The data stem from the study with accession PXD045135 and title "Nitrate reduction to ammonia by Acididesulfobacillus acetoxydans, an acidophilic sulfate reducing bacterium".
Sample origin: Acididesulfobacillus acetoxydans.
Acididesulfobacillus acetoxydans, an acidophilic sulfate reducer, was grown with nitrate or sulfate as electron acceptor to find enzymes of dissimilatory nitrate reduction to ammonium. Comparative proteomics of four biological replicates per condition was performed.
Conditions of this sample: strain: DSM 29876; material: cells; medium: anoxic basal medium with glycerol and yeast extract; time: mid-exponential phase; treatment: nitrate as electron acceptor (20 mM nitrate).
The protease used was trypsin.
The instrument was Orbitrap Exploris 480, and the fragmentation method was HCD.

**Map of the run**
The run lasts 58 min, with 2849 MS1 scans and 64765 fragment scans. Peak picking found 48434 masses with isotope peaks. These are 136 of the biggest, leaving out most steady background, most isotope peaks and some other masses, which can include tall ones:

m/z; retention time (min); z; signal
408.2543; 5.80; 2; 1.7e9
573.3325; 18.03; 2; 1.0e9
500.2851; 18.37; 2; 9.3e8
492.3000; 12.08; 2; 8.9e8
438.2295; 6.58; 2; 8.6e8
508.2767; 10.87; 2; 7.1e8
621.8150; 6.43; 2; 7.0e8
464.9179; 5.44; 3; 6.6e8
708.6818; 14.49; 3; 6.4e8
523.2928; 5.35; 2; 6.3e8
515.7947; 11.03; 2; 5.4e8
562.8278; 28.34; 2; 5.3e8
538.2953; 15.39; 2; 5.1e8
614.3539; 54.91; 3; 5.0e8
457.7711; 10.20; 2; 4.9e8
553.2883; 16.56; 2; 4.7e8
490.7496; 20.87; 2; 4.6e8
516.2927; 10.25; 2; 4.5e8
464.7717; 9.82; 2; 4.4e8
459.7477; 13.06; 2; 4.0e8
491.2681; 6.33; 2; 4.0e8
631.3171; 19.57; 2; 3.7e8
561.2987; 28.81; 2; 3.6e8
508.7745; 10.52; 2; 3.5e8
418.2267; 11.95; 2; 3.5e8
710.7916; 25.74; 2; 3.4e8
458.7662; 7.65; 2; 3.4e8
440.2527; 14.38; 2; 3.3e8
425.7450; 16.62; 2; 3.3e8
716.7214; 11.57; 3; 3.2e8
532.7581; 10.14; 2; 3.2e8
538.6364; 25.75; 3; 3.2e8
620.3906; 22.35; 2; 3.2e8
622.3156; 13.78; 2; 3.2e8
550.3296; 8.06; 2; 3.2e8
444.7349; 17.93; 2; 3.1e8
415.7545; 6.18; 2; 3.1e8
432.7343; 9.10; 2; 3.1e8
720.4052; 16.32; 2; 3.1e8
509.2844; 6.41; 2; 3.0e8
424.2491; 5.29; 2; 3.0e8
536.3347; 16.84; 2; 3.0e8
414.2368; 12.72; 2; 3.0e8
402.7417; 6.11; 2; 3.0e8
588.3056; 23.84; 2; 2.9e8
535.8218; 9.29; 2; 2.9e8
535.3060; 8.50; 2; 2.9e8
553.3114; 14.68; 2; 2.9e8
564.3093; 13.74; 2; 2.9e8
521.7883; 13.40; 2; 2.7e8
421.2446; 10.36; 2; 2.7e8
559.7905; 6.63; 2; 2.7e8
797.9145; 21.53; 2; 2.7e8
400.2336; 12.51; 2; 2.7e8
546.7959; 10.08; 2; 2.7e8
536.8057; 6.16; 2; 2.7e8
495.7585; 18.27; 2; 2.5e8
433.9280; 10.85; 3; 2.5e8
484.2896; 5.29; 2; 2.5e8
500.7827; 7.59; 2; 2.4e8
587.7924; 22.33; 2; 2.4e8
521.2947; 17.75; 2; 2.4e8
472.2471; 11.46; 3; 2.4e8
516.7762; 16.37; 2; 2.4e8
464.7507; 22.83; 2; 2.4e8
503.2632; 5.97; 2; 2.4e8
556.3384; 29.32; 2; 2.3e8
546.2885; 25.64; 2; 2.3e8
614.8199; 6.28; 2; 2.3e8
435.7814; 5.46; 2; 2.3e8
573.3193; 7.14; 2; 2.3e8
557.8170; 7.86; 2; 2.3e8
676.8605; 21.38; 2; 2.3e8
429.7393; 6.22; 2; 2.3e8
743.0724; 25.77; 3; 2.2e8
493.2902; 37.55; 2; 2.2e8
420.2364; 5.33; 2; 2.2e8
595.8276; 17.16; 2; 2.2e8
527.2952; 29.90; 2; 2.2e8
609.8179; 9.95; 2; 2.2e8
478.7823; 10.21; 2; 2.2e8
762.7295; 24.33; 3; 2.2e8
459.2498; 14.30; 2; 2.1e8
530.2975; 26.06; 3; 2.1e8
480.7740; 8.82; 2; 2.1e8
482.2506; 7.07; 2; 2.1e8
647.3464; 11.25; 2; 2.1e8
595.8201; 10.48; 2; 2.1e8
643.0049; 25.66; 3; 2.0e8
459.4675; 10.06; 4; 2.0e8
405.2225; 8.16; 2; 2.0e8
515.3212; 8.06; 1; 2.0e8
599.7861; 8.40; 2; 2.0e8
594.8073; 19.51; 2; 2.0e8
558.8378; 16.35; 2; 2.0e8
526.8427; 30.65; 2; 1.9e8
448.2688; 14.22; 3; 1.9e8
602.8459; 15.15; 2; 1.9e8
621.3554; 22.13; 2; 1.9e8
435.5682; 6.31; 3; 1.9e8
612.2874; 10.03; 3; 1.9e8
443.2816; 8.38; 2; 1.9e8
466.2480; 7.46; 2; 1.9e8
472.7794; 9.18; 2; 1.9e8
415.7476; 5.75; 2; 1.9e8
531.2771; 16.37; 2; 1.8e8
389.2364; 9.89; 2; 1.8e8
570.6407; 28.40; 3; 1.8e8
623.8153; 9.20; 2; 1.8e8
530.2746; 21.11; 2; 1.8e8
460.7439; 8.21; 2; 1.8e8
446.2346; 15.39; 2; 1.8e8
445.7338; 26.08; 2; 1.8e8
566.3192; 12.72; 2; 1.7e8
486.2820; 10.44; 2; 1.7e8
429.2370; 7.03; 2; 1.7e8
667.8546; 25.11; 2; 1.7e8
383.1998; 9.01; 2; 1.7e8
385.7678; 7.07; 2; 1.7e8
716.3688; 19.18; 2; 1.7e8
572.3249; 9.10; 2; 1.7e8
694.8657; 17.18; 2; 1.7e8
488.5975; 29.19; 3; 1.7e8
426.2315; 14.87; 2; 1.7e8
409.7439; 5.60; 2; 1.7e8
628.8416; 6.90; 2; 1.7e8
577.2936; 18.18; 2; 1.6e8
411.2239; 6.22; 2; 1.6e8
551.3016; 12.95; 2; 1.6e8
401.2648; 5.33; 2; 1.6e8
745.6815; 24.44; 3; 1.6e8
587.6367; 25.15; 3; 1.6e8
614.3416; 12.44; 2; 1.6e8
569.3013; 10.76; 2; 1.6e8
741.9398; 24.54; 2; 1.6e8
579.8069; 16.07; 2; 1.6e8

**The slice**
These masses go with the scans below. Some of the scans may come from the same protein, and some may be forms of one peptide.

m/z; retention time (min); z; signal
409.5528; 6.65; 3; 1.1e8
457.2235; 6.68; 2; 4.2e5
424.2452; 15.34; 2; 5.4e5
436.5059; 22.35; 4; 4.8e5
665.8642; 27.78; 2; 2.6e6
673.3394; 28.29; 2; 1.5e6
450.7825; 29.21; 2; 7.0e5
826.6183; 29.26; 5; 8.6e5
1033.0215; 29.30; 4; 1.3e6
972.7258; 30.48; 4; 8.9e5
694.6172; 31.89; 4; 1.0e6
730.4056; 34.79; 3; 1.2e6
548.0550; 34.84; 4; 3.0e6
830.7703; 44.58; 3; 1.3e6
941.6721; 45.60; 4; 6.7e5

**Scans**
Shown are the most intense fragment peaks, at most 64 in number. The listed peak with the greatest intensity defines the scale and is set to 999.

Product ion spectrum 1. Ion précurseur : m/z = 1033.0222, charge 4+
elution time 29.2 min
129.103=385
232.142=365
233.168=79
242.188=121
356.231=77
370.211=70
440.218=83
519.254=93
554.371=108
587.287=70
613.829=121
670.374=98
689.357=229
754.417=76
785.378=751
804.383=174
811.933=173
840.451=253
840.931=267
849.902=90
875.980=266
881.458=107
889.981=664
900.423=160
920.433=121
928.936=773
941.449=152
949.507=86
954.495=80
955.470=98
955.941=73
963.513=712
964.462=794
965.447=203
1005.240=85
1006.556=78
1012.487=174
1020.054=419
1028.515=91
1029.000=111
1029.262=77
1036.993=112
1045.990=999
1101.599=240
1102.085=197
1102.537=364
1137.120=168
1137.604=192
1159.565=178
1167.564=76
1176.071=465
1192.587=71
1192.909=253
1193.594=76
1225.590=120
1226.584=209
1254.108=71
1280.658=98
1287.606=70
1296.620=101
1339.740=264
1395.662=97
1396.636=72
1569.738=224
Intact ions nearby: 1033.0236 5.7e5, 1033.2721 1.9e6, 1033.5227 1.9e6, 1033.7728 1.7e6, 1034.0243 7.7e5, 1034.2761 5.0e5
Leading candidate: IKNVVSGERQDLPADGVFIYAGTEPNAQFAHDGLTADGR (99%)
Ion assignments:
232.142 y2
242.188 b2
356.231 b3
440.218 int(PADGV)
519.254 y5
554.371 b5
587.287 int(PADGVF)
613.829 b11^2+
670.374 b12^2+
689.357 y7
754.417 b14^2+
785.378 y15^2+
804.383 y8
811.933 b15^2+
840.451 b16^2+
849.902 y16^2+
881.458 b17-17^2+
889.981 b17^2+
900.423 y17^2+
920.433 y18-17^2+
928.936 y18^2+
941.449 y9
954.495 b18-18^2+
955.941 y19-17^2+
963.513 b18^2+
964.462 y19^2+
1012.487 y10
1020.054 b19^2+
1028.515 precursor-18^4+
1036.993 y20-18^2+
1045.990 y20^2+
1101.599 b20^2+
1102.537 y21^2+
1137.120 b21^2+
1159.565 y11
1167.564 y22-17^2+
1176.071 y22^2+
1192.587 y34^3+
1225.590 y23^2+
1254.108 y24^2+
1280.658 b24^2+
1287.606 y12
1296.620 y37^3+
1339.740 b12
1395.662 y27^2+
1569.738 y15

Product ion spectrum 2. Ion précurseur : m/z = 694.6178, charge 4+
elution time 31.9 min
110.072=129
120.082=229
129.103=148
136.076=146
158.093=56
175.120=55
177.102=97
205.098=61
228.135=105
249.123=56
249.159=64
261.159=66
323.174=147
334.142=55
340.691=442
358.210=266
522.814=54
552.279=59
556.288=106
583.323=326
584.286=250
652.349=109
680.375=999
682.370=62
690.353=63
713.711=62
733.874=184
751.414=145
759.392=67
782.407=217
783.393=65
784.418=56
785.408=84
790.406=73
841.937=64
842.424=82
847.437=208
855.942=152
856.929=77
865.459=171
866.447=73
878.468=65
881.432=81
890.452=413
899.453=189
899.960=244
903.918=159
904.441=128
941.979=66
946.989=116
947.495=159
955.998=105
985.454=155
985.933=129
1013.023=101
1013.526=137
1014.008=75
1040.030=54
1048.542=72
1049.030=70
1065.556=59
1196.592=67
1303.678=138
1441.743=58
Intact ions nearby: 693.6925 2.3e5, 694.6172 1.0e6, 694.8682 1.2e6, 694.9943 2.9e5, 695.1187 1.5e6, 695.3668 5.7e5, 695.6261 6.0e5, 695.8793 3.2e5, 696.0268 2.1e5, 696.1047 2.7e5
Leading candidate: GFELHPIGTIHTPYFSLNAPPQPNK (99%)
Ion assignments:
110.072 immonium H
120.082 immonium F
129.103 y1-18
136.076 immonium Y
177.102 a2
205.098 b2
228.135 int(LN)
261.159 y2
323.174 int(PPQ)
334.142 b3
340.691 y6^2+
358.210 y3
556.288 a5
583.323 y5
584.286 b5
652.349 b12^2+
680.375 y6
690.353 precursor-17^4+
751.414 y7
782.407 b14^2+
847.437 y15-17^2+
855.942 b15^2+
865.459 y8
890.452 b16-18^2+
899.453 b16^2+
899.960 b16^2+ isotope
946.989 b17-18^2+
947.495 b17-18^2+ isotope
955.998 b17^2+
1013.023 b18^2+
1013.526 b18^2+ isotope
1040.030 b19-17^2+
1048.542 b19^2+
1303.678 b12

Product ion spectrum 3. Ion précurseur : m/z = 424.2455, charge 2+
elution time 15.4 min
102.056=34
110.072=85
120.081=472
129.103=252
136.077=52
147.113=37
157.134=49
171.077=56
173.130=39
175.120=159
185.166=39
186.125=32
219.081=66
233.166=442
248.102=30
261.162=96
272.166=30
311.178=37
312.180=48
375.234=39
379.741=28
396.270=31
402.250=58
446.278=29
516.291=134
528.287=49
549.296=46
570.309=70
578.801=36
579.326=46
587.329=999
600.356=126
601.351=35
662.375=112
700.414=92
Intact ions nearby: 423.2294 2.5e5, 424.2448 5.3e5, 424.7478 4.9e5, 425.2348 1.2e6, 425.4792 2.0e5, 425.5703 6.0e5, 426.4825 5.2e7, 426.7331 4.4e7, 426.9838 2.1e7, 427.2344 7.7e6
Leading candidate: FIANLNR (99%)
Ion assignments:
120.081 immonium F
175.120 y1
233.166 a2
261.162 b2
402.250 y3
516.291 y4
570.309 y5-17
587.329 y5
700.414 y6

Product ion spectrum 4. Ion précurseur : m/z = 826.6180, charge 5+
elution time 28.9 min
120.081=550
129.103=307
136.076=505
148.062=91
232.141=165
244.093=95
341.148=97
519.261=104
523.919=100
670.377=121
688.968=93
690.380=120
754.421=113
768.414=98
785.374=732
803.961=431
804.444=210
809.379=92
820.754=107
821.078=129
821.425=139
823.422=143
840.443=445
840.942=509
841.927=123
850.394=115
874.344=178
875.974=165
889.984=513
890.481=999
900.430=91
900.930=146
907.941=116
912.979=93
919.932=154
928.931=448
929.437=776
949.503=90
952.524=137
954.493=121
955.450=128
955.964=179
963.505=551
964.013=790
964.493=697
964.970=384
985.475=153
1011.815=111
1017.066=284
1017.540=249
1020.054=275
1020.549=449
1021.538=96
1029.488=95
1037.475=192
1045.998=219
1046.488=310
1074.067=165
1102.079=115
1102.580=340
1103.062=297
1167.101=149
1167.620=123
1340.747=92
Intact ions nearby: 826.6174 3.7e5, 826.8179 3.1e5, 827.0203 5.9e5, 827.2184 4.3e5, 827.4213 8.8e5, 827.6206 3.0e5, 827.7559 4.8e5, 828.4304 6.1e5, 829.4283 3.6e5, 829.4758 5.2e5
Same neutral mass as scan 1, at another charge and at about the same time. Shared peaks include that scan's b18^2+, b19^2+, y2, y5, y15^2+, y17^2+, y18^2+ and y20^2+.
Leading candidate: IKNVVSGERQDLPADGVFIYAGTEPNAQFAHDGLTADGR (90%)
Ion assignments:
120.081 immonium F
136.076 immonium Y
232.141 y2
244.093 int(ADG)
341.148 int(EPN)
519.261 y5
523.919 y15^3+
670.377 b12^2+
754.421 b14^2+
785.374 y15^2+
840.443 b16^2+
840.942 b16^2+ isotope
889.984 b17^2+
890.481 b17^2+ isotope
900.430 y17^2+
900.930 y17^2+ isotope
919.932 y18-18^2+
928.931 y18^2+
929.437 y18^2+ isotope
954.493 b18-18^2+
955.450 y19-18^2+
963.505 b18^2+
964.013 b18^2+ isotope
1020.054 b19^2+
1020.549 b19^2+ isotope
1037.475 y20-17^2+
1045.998 y20^2+

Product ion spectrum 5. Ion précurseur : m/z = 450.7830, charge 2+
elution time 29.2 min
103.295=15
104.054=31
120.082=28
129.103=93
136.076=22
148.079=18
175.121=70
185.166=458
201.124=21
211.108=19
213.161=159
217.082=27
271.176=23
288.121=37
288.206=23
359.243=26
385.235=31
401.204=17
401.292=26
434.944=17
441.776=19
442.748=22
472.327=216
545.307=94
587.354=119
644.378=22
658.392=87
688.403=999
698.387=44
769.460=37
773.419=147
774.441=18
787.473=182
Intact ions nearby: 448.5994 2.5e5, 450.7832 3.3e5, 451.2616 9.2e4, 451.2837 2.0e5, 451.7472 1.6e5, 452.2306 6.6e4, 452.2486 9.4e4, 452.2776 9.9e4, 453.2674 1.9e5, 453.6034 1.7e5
Leading candidate: IVTDALLR (99%)
Ion assignments:
175.121 y1
185.166 a2
201.124 int(VT)
213.161 b2
217.082 int(TD)
271.176 y2-17
288.121 int(TDA)
288.206 y2
385.235 y7-18^2+
401.204 int(TDAL)
401.292 y3
441.776 precursor-18^2+
472.327 y4
587.354 y5
688.403 y6
769.460 y7-18
787.473 y7

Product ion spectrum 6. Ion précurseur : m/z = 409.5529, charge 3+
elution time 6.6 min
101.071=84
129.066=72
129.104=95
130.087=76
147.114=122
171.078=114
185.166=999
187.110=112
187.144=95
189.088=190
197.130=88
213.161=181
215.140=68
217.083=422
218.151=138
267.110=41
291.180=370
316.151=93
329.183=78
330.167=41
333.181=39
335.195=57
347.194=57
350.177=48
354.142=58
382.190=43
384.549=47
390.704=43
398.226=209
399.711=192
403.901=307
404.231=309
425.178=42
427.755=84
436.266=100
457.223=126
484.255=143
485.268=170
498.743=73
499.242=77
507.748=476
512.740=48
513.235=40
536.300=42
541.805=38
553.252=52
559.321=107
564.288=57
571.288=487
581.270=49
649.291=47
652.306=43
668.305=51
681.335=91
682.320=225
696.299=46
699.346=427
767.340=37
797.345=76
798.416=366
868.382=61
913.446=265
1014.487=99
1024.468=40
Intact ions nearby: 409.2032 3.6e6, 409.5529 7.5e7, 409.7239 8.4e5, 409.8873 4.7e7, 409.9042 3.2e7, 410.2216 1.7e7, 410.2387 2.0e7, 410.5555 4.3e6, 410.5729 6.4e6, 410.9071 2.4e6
Leading candidate: VITDVQSHEAK (99%)
Ion assignments:
101.071 immonium Q
129.104 y1-18
130.087 y1-17
147.114 y1
185.166 a2
187.144 int(IT-28)
189.088 int(TD-28)
197.130 int(IT-18)
213.161 b2
215.140 int(IT)
217.083 int(TD)
218.151 y2
267.110 int(HE)
316.151 int(TDV)
329.183 y3-18
330.167 y3-17
347.194 y3
350.177 y6^2+
354.142 int(SHE)
390.704 y7-18^2+
399.711 y7^2+
425.178 int(SHEA)
457.223 y8^2+
484.255 y4
498.743 y9-18^2+
499.242 y9-18^2+ isotope
507.748 y9^2+
564.288 y10^2+
571.288 y5
681.335 y6-18
682.320 y6-17
699.346 y6
798.416 y7
913.446 y8
1014.487 y9

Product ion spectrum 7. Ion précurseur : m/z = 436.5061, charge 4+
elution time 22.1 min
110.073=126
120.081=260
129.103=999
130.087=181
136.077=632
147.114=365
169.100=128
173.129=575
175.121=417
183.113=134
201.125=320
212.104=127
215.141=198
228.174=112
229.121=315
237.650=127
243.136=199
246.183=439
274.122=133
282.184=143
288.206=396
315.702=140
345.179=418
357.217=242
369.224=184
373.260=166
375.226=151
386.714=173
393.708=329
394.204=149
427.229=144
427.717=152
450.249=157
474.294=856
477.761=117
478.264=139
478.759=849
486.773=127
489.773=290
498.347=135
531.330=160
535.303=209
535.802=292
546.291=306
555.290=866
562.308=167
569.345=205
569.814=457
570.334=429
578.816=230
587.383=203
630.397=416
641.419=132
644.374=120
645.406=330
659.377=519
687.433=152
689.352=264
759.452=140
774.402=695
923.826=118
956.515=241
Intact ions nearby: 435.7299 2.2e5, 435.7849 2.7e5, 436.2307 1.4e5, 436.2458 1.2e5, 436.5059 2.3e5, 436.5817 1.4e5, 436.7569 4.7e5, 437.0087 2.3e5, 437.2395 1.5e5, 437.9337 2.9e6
Leading candidate: SPHRPNPIGLSIVEVK (99%)
Ion assignments:
110.073 immonium H
129.103 y1-18
130.087 y1-17
147.114 y1
228.174 y2-18
237.650 y4^2+
246.183 y2
345.179 b6^2+
357.217 y3-18
375.226 y3
393.708 b7^2+
450.249 b8^2+
474.294 y4
478.759 b9^2+
535.303 b10^2+
569.814 b11-18^2+
578.816 b11^2+
587.383 y5
689.352 b6
956.515 b9

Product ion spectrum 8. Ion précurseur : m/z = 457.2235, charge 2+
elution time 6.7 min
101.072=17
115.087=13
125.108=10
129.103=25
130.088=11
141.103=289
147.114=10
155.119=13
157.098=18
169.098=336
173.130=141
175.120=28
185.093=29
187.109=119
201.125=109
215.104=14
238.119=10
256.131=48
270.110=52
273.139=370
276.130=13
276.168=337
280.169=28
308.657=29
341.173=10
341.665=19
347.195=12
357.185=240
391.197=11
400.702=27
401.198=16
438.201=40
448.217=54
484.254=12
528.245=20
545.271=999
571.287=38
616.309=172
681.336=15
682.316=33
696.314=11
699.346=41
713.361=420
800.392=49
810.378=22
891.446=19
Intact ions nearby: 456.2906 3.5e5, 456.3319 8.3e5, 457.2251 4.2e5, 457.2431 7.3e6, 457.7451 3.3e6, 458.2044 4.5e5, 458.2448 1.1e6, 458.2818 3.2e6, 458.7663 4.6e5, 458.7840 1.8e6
Relative to scan 6, the neutral mass is about 313.20 Da lighter. The peaks in common include that scan's y1, y3, y4, y5 and y6.
Leading candidate: DVQSHEAK (90%)
Ion assignments:
101.072 immonium Q
129.103 y1-18
130.088 y1-17
147.114 y1
187.109 a2
201.125 y2-17
215.104 b2
341.173 y6-18^2+
341.665 y6-17^2+
347.195 y3
391.197 y7-17^2+
448.217 precursor-18^2+
484.254 y4
571.287 y5
681.336 y6-18
682.316 y6-17
699.346 y6

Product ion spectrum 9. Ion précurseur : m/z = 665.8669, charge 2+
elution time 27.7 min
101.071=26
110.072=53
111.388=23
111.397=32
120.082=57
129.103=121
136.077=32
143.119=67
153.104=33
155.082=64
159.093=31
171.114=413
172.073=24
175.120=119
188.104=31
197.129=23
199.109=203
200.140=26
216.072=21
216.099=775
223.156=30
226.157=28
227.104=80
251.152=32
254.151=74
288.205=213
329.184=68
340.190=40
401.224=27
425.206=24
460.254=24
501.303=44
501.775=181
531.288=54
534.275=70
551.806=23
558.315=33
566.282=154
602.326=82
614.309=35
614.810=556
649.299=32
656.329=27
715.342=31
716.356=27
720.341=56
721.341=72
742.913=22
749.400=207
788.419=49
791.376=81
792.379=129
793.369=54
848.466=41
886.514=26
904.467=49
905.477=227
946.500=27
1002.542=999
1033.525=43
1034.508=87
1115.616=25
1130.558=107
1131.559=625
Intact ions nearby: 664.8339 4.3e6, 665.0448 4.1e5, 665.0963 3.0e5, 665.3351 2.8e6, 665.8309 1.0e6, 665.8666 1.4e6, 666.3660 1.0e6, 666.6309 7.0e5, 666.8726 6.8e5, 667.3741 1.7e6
Leading candidate: TNIPGVFAAGDIR (99%)
Ion assignments:
120.082 immonium F
155.082 int(PG)
175.120 y1
188.104 a2
216.099 b2
254.151 int(PGV)
288.205 y2
329.184 b3
460.254 y4
501.775 y10^2+
531.288 y5
558.315 y11^2+
602.326 y6
749.400 y7
848.466 y8
1002.542 y10
1115.616 y11
Probable second peptide in the scan: TPPELAADIMDR (2+, m/z 664.83): b2 199.109, b4 425.206, y4 534.275, y5 649.299, y6 720.341, y7 791.376, y10 1130.558

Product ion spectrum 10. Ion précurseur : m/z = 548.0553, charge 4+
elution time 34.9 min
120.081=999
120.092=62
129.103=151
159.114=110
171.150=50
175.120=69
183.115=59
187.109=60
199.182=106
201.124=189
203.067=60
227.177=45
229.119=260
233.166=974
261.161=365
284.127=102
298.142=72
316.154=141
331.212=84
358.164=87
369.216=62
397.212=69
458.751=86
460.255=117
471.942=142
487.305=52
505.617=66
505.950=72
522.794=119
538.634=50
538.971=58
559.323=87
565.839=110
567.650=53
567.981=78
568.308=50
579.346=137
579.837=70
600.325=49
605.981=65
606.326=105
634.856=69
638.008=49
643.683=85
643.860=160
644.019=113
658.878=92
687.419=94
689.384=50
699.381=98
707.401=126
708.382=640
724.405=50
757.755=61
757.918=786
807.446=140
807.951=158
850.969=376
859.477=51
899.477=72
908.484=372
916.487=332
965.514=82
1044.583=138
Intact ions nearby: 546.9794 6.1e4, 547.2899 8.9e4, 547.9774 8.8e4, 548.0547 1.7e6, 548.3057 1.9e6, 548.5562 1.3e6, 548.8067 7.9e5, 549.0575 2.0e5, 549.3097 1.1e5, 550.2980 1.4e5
Leading candidate: FLLDSVVEEIKGGDKVEGVR (99%)
Ion assignments:
120.081 immonium F
159.114 int(SV-28)
175.120 y1
187.109 int(SV)
199.182 int(LL-28)
201.124 int(LD-28)
203.067 int(DS)
227.177 int(LL)
229.119 int(LD)
233.166 a2
261.161 b2
298.142 int(LDS-18)
316.154 int(LDS)
331.212 y3
358.164 int(VEE)
458.751 y9^2+
460.255 y4
505.617 y14^3+
505.950 y14^3+ isotope
522.794 y10^2+
538.634 y15^3+
538.971 y15^3+ isotope
559.323 y5
567.650 y16^3+
567.981 y16^3+ isotope
579.346 y11^2+
605.981 y17^3+
634.856 y12-18^2+
643.683 y18^3+
643.860 y12^2+
644.019 y18^3+ isotope
687.419 y6
699.381 y13-18^2+
708.382 y13^2+
757.918 y14^2+
807.446 y15^2+
807.951 y15^2+ isotope
850.969 y16^2+
859.477 y8
899.477 y17-18^2+
908.484 y17^2+
916.487 y9
1044.583 y10

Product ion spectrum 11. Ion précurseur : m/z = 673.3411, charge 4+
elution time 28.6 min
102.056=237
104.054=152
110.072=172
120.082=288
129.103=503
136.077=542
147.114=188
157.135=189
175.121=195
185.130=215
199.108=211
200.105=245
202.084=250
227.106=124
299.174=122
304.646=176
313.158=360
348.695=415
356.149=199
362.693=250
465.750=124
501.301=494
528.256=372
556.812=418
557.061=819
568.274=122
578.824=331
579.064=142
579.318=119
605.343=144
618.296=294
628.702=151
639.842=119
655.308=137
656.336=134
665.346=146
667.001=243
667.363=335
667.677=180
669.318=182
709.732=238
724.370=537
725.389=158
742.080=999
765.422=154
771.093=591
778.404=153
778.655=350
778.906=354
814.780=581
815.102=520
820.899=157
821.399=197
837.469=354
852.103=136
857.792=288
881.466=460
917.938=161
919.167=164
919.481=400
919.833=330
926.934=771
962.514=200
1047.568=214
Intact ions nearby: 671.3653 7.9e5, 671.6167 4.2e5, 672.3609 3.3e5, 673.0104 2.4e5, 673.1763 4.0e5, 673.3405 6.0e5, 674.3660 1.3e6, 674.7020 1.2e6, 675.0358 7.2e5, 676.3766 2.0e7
Leading candidate: none found

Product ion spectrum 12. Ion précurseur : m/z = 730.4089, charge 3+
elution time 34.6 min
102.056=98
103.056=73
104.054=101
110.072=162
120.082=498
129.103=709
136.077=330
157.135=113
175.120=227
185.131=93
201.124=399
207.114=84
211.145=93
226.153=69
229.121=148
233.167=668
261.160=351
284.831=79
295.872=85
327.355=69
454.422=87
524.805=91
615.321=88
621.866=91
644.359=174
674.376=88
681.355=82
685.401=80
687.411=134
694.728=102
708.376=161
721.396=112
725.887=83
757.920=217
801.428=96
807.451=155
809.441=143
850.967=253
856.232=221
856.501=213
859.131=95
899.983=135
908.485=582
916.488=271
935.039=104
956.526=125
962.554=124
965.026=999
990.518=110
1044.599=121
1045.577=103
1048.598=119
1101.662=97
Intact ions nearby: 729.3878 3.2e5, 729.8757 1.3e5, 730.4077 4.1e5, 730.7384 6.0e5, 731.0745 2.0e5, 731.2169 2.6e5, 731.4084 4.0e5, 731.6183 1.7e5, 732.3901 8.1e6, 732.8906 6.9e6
The same neutral mass as scan 10, at another charge and at about the same time. Shared peaks include scan 10's y6, y9, y10, y13^2+, y14^2+, y15^2+, y16^2+ and y17^2+.
Leading candidate: FLLDSVVEEIKGGDKVEGVR (90%)
Ion assignments:
102.056 immonium E
120.082 immonium F
175.120 y1
201.124 int(LD-28)
229.121 int(LD)
233.167 a2
261.160 b2
687.411 y6
708.376 y13^2+
757.920 y14^2+
807.451 y15^2+
850.967 y16^2+
899.983 y17-17^2+
908.485 y17^2+
916.488 y9
956.526 y18-17^2+
965.026 y18^2+
1044.599 y10

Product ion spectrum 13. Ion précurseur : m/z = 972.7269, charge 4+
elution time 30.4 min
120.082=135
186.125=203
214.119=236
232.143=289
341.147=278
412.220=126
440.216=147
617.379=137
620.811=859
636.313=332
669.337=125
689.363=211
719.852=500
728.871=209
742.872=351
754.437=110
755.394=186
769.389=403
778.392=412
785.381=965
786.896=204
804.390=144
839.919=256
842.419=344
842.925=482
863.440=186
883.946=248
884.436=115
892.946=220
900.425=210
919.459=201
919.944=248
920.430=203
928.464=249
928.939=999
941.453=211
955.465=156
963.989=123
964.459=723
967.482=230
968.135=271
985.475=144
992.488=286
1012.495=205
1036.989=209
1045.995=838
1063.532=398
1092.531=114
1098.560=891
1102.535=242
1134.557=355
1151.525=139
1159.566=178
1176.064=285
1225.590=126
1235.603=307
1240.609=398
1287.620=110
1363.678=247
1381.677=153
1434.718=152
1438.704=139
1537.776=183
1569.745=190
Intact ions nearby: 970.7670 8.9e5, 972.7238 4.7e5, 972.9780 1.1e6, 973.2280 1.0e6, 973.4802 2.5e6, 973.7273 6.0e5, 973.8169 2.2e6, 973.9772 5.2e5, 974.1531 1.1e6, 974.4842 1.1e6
Relative to scan 4, this peptide measures about 241.18 Da lighter. The peaks in common include that scan's y2, y15^2+, y17^2+, y18^2+ and y20^2+. Shifted by that mass, divided by the ion's charge: that scan's b16^2+ to 719.852 (b14^2+ here), b17^2+ to 769.389 (b15^2+ here), b18^2+ to 842.925 (b16^2+ here).
Leading candidate: NVVSGERQDLPADGVFIYAGTEPNAQFAHDGLTADGR (99%)
Ion assignments:
120.082 immonium F
186.125 a2
214.119 b2
232.143 y2
341.147 int(EPN)
440.216 b5-17
689.363 y7
719.852 b14^2+
769.389 b15^2+
785.381 y15^2+
804.390 y8
842.925 b16^2+
900.425 y17^2+
919.944 y18-18^2+
920.430 y18-17^2+
928.939 y18^2+
941.453 y9
964.459 y19^2+
985.475 b9
1012.495 y10
1036.989 y20-18^2+
1045.995 y20^2+
1098.560 b10
1102.535 y21^2+
1159.566 y11
1176.064 y22^2+
1225.590 y23^2+
1287.620 y12
1363.678 b13-18
1381.677 b13
1438.704 b14
1537.776 b15
1569.745 y15
Probable second peptide in the scan: RLYALHEQNDPFAQTAAEQVFENAR (3+, m/z 973.48): b5 617.379, y5 636.313, b6 754.437, y7 863.440, y8 992.488, y9 1063.532, y10 1134.557, y11 1235.603, b10 1240.609, y13 1434.718

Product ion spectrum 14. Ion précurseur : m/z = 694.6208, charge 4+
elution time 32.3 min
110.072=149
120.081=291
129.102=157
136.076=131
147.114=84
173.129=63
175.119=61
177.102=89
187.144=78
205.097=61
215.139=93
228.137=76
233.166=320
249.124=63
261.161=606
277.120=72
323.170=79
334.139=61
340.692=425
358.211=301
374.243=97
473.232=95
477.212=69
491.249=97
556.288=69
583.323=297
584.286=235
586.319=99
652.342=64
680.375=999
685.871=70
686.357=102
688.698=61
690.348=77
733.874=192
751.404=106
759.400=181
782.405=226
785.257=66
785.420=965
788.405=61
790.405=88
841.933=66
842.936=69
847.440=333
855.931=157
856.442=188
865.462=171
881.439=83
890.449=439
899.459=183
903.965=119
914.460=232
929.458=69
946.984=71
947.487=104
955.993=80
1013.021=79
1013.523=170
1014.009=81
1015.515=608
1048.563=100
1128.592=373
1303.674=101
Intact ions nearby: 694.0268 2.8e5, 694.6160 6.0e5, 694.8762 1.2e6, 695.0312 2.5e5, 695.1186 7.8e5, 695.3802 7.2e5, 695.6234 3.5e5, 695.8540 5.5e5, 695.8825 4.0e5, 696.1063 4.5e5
The same precursor as scan 2 and at about the same time. The peaks in common include that scan's b17^2+, b18^2+, y3, y5, y6, y6^2+, y7 and y8.
Leading candidate: GFELHPIGTIHTPYFSLNAPPQPNK (99%)
Ion assignments:
110.072 immonium H
120.081 immonium F
129.102 y1-18
136.076 immonium Y
147.114 y1
177.102 a2
187.144 int(TI-28)
205.097 b2
215.139 int(TI)
228.137 int(LN)
249.124 int(FE-28)
277.120 int(FE)
323.170 int(PPQ)
334.139 b3
340.692 y6^2+
358.211 y3
556.288 a5
583.323 y5
584.286 b5
652.342 b12^2+
680.375 y6
690.348 precursor-17^4+
751.404 y7
782.405 b14^2+
855.931 b15^2+
865.462 y8
890.449 b16-18^2+
899.459 b16^2+
903.965 y16-17^2+
946.984 b17-18^2+
947.487 b17-18^2+ isotope
955.993 b17^2+
1013.021 b18^2+
1013.523 b18^2+ isotope
1303.674 b12

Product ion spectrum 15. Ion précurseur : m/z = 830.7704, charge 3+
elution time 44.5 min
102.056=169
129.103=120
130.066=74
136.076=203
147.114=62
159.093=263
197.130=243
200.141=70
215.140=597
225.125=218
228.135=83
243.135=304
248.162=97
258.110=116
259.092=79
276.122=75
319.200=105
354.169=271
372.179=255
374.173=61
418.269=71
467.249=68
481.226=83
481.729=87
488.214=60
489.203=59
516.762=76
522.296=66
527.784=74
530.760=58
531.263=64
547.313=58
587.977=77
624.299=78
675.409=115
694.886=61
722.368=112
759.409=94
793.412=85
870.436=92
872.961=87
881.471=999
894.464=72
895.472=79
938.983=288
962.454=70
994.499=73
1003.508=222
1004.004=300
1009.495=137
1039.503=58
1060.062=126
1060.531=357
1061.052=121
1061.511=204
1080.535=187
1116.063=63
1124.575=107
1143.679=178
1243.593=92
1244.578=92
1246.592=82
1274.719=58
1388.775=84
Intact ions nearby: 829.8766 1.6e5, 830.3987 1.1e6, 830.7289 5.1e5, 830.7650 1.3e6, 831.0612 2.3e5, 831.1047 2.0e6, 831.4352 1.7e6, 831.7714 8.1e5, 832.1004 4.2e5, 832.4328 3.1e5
Leading candidate: QVATAVGDGALAAVQVEKYLTEQE (60%)
Ion assignments:
102.056 immonium E
136.076 immonium Y
200.141 a2
228.135 b2
258.110 y2-18
259.092 y2-17
276.122 y2
870.436 b10
1039.503 y8
Probable second peptide in the scan: EIELEDPFENMGAQLVKEVATK (3+, m/z 830.76): y1 147.114, b2 243.135, y2 248.162, y3 319.200, b3 372.179, y4 418.269, y5 547.313, y11 1143.679, y12 1274.719

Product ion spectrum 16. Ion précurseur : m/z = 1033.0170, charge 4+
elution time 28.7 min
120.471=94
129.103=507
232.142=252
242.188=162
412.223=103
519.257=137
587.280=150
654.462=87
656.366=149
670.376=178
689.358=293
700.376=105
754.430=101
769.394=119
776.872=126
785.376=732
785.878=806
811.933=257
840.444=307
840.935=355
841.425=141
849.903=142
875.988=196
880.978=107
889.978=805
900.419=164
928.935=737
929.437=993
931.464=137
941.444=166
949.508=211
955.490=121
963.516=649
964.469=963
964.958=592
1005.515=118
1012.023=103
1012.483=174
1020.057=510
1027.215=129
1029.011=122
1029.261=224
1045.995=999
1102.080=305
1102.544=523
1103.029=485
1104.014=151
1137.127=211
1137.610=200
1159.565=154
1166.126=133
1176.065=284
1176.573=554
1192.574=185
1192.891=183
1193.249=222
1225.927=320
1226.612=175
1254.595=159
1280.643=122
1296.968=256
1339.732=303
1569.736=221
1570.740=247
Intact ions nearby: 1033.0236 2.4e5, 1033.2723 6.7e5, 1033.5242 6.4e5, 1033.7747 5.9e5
Same neutral mass as scan 4, in a different charge state and at about the same time. Recurring here: that scan's b18^2+, b19^2+, y2, y5, y15^2+, y17^2+, y18^2+ and y20^2+.
Leading candidate: IKNVVSGERQDLPADGVFIYAGTEPNAQFAHDGLTADGR (99%)
Ion assignments:
232.142 y2
242.188 b2
519.257 y5
670.376 b12^2+
689.358 y7
754.430 b14^2+
776.872 y15-17^2+
785.376 y15^2+
785.878 y15^2+ isotope
811.933 b15^2+
840.444 b16^2+
849.903 y16^2+
880.978 b17-18^2+
889.978 b17^2+
900.419 y17^2+
928.935 y18^2+
929.437 y18^2+ isotope
941.444 y9
963.516 b18^2+
964.469 y19^2+
1012.483 y10
1020.057 b19^2+
1045.995 y20^2+
1102.544 y21^2+
1137.127 b21^2+
1159.565 y11
1176.065 y22^2+
1176.573 y22^2+ isotope
1192.574 y34^3+
1280.643 b24^2+
1339.732 b12
1569.736 y15
1570.740 y15 isotope

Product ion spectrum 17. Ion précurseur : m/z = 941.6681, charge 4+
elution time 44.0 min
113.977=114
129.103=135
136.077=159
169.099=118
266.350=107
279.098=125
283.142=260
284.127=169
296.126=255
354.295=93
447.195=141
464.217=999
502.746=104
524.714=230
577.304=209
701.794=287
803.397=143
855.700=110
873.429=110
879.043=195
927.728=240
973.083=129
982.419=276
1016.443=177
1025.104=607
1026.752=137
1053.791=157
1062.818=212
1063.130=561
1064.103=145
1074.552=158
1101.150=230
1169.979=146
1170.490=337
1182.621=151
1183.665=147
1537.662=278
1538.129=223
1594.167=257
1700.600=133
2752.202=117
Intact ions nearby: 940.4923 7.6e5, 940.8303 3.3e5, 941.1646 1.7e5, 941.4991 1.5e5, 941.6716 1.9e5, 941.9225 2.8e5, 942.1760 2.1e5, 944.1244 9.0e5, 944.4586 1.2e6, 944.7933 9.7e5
Leading candidate: no peptide assigned

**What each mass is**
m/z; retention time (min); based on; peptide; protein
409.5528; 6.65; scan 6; VITDVQSHEAK; Thioredoxin reductase (A0A8S0X5R1)
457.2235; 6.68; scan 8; DVQSHEAK; Thioredoxin reductase (A0A8S0X5R1)
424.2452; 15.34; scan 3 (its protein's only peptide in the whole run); FIANLNR; Deacetylase LmbE-like domain protein (A0A8S0X2Y1) (rests on one peptide)
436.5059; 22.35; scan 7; SPHRPNPIGLSIVEVK; Uncharacterized domain UPF0066, YaeB-like domain (A0A8S0Y2D2)
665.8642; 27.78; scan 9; TNIPGVFAAGDIR; Thioredoxin reductase (A0A8S0X5R1)
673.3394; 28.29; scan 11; unknown; -
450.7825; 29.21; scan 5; IVTDALLR; Thioredoxin reductase (A0A8S0X5R1)
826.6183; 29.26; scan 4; IKNVVSGERQDLPADGVFIYAGTEPNAQFAHDGLTADGR; Thioredoxin reductase (A0A8S0X5R1)
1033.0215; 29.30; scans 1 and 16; IKNVVSGERQDLPADGVFIYAGTEPNAQFAHDGLTADGR; Thioredoxin reductase (A0A8S0X5R1)
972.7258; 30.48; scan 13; NVVSGERQDLPADGVFIYAGTEPNAQFAHDGLTADGR; Thioredoxin reductase (A0A8S0X5R1)
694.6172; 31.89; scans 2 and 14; GFELHPIGTIHTPYFSLNAPPQPNK; Uncharacterized domain UPF0066, YaeB-like domain (A0A8S0Y2D2)
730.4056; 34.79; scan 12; FLLDSVVEEIKGGDKVEGVR; Thioredoxin reductase (A0A8S0X5R1)
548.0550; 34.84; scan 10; FLLDSVVEEIKGGDKVEGVR; Thioredoxin reductase (A0A8S0X5R1)
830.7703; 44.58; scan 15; QVATAVGDGALAAVQVEKYLTEQE (uncertain); Thioredoxin reductase (A0A8S0X5R1), if the peptide is right
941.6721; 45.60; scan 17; unknown; -

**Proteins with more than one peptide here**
- Scans 1, 4, 5, 6, 8, 9, 10, 12, 13 and 16: 7 peptides of Thioredoxin reductase (DEACI_2540, A0A8S0X5R1). These scans cover residues 92-102, 194-252 and 255-275 of its 304 residues. Scan 15 may belong here too.
- Scans 2, 7 and 14: 2 peptides of Uncharacterized domain UPF0066, YaeB-like domain (DEACI_1298, A0A8S0Y2D2). These scans cover residues 2-26 and 86-101 of its 250 residues.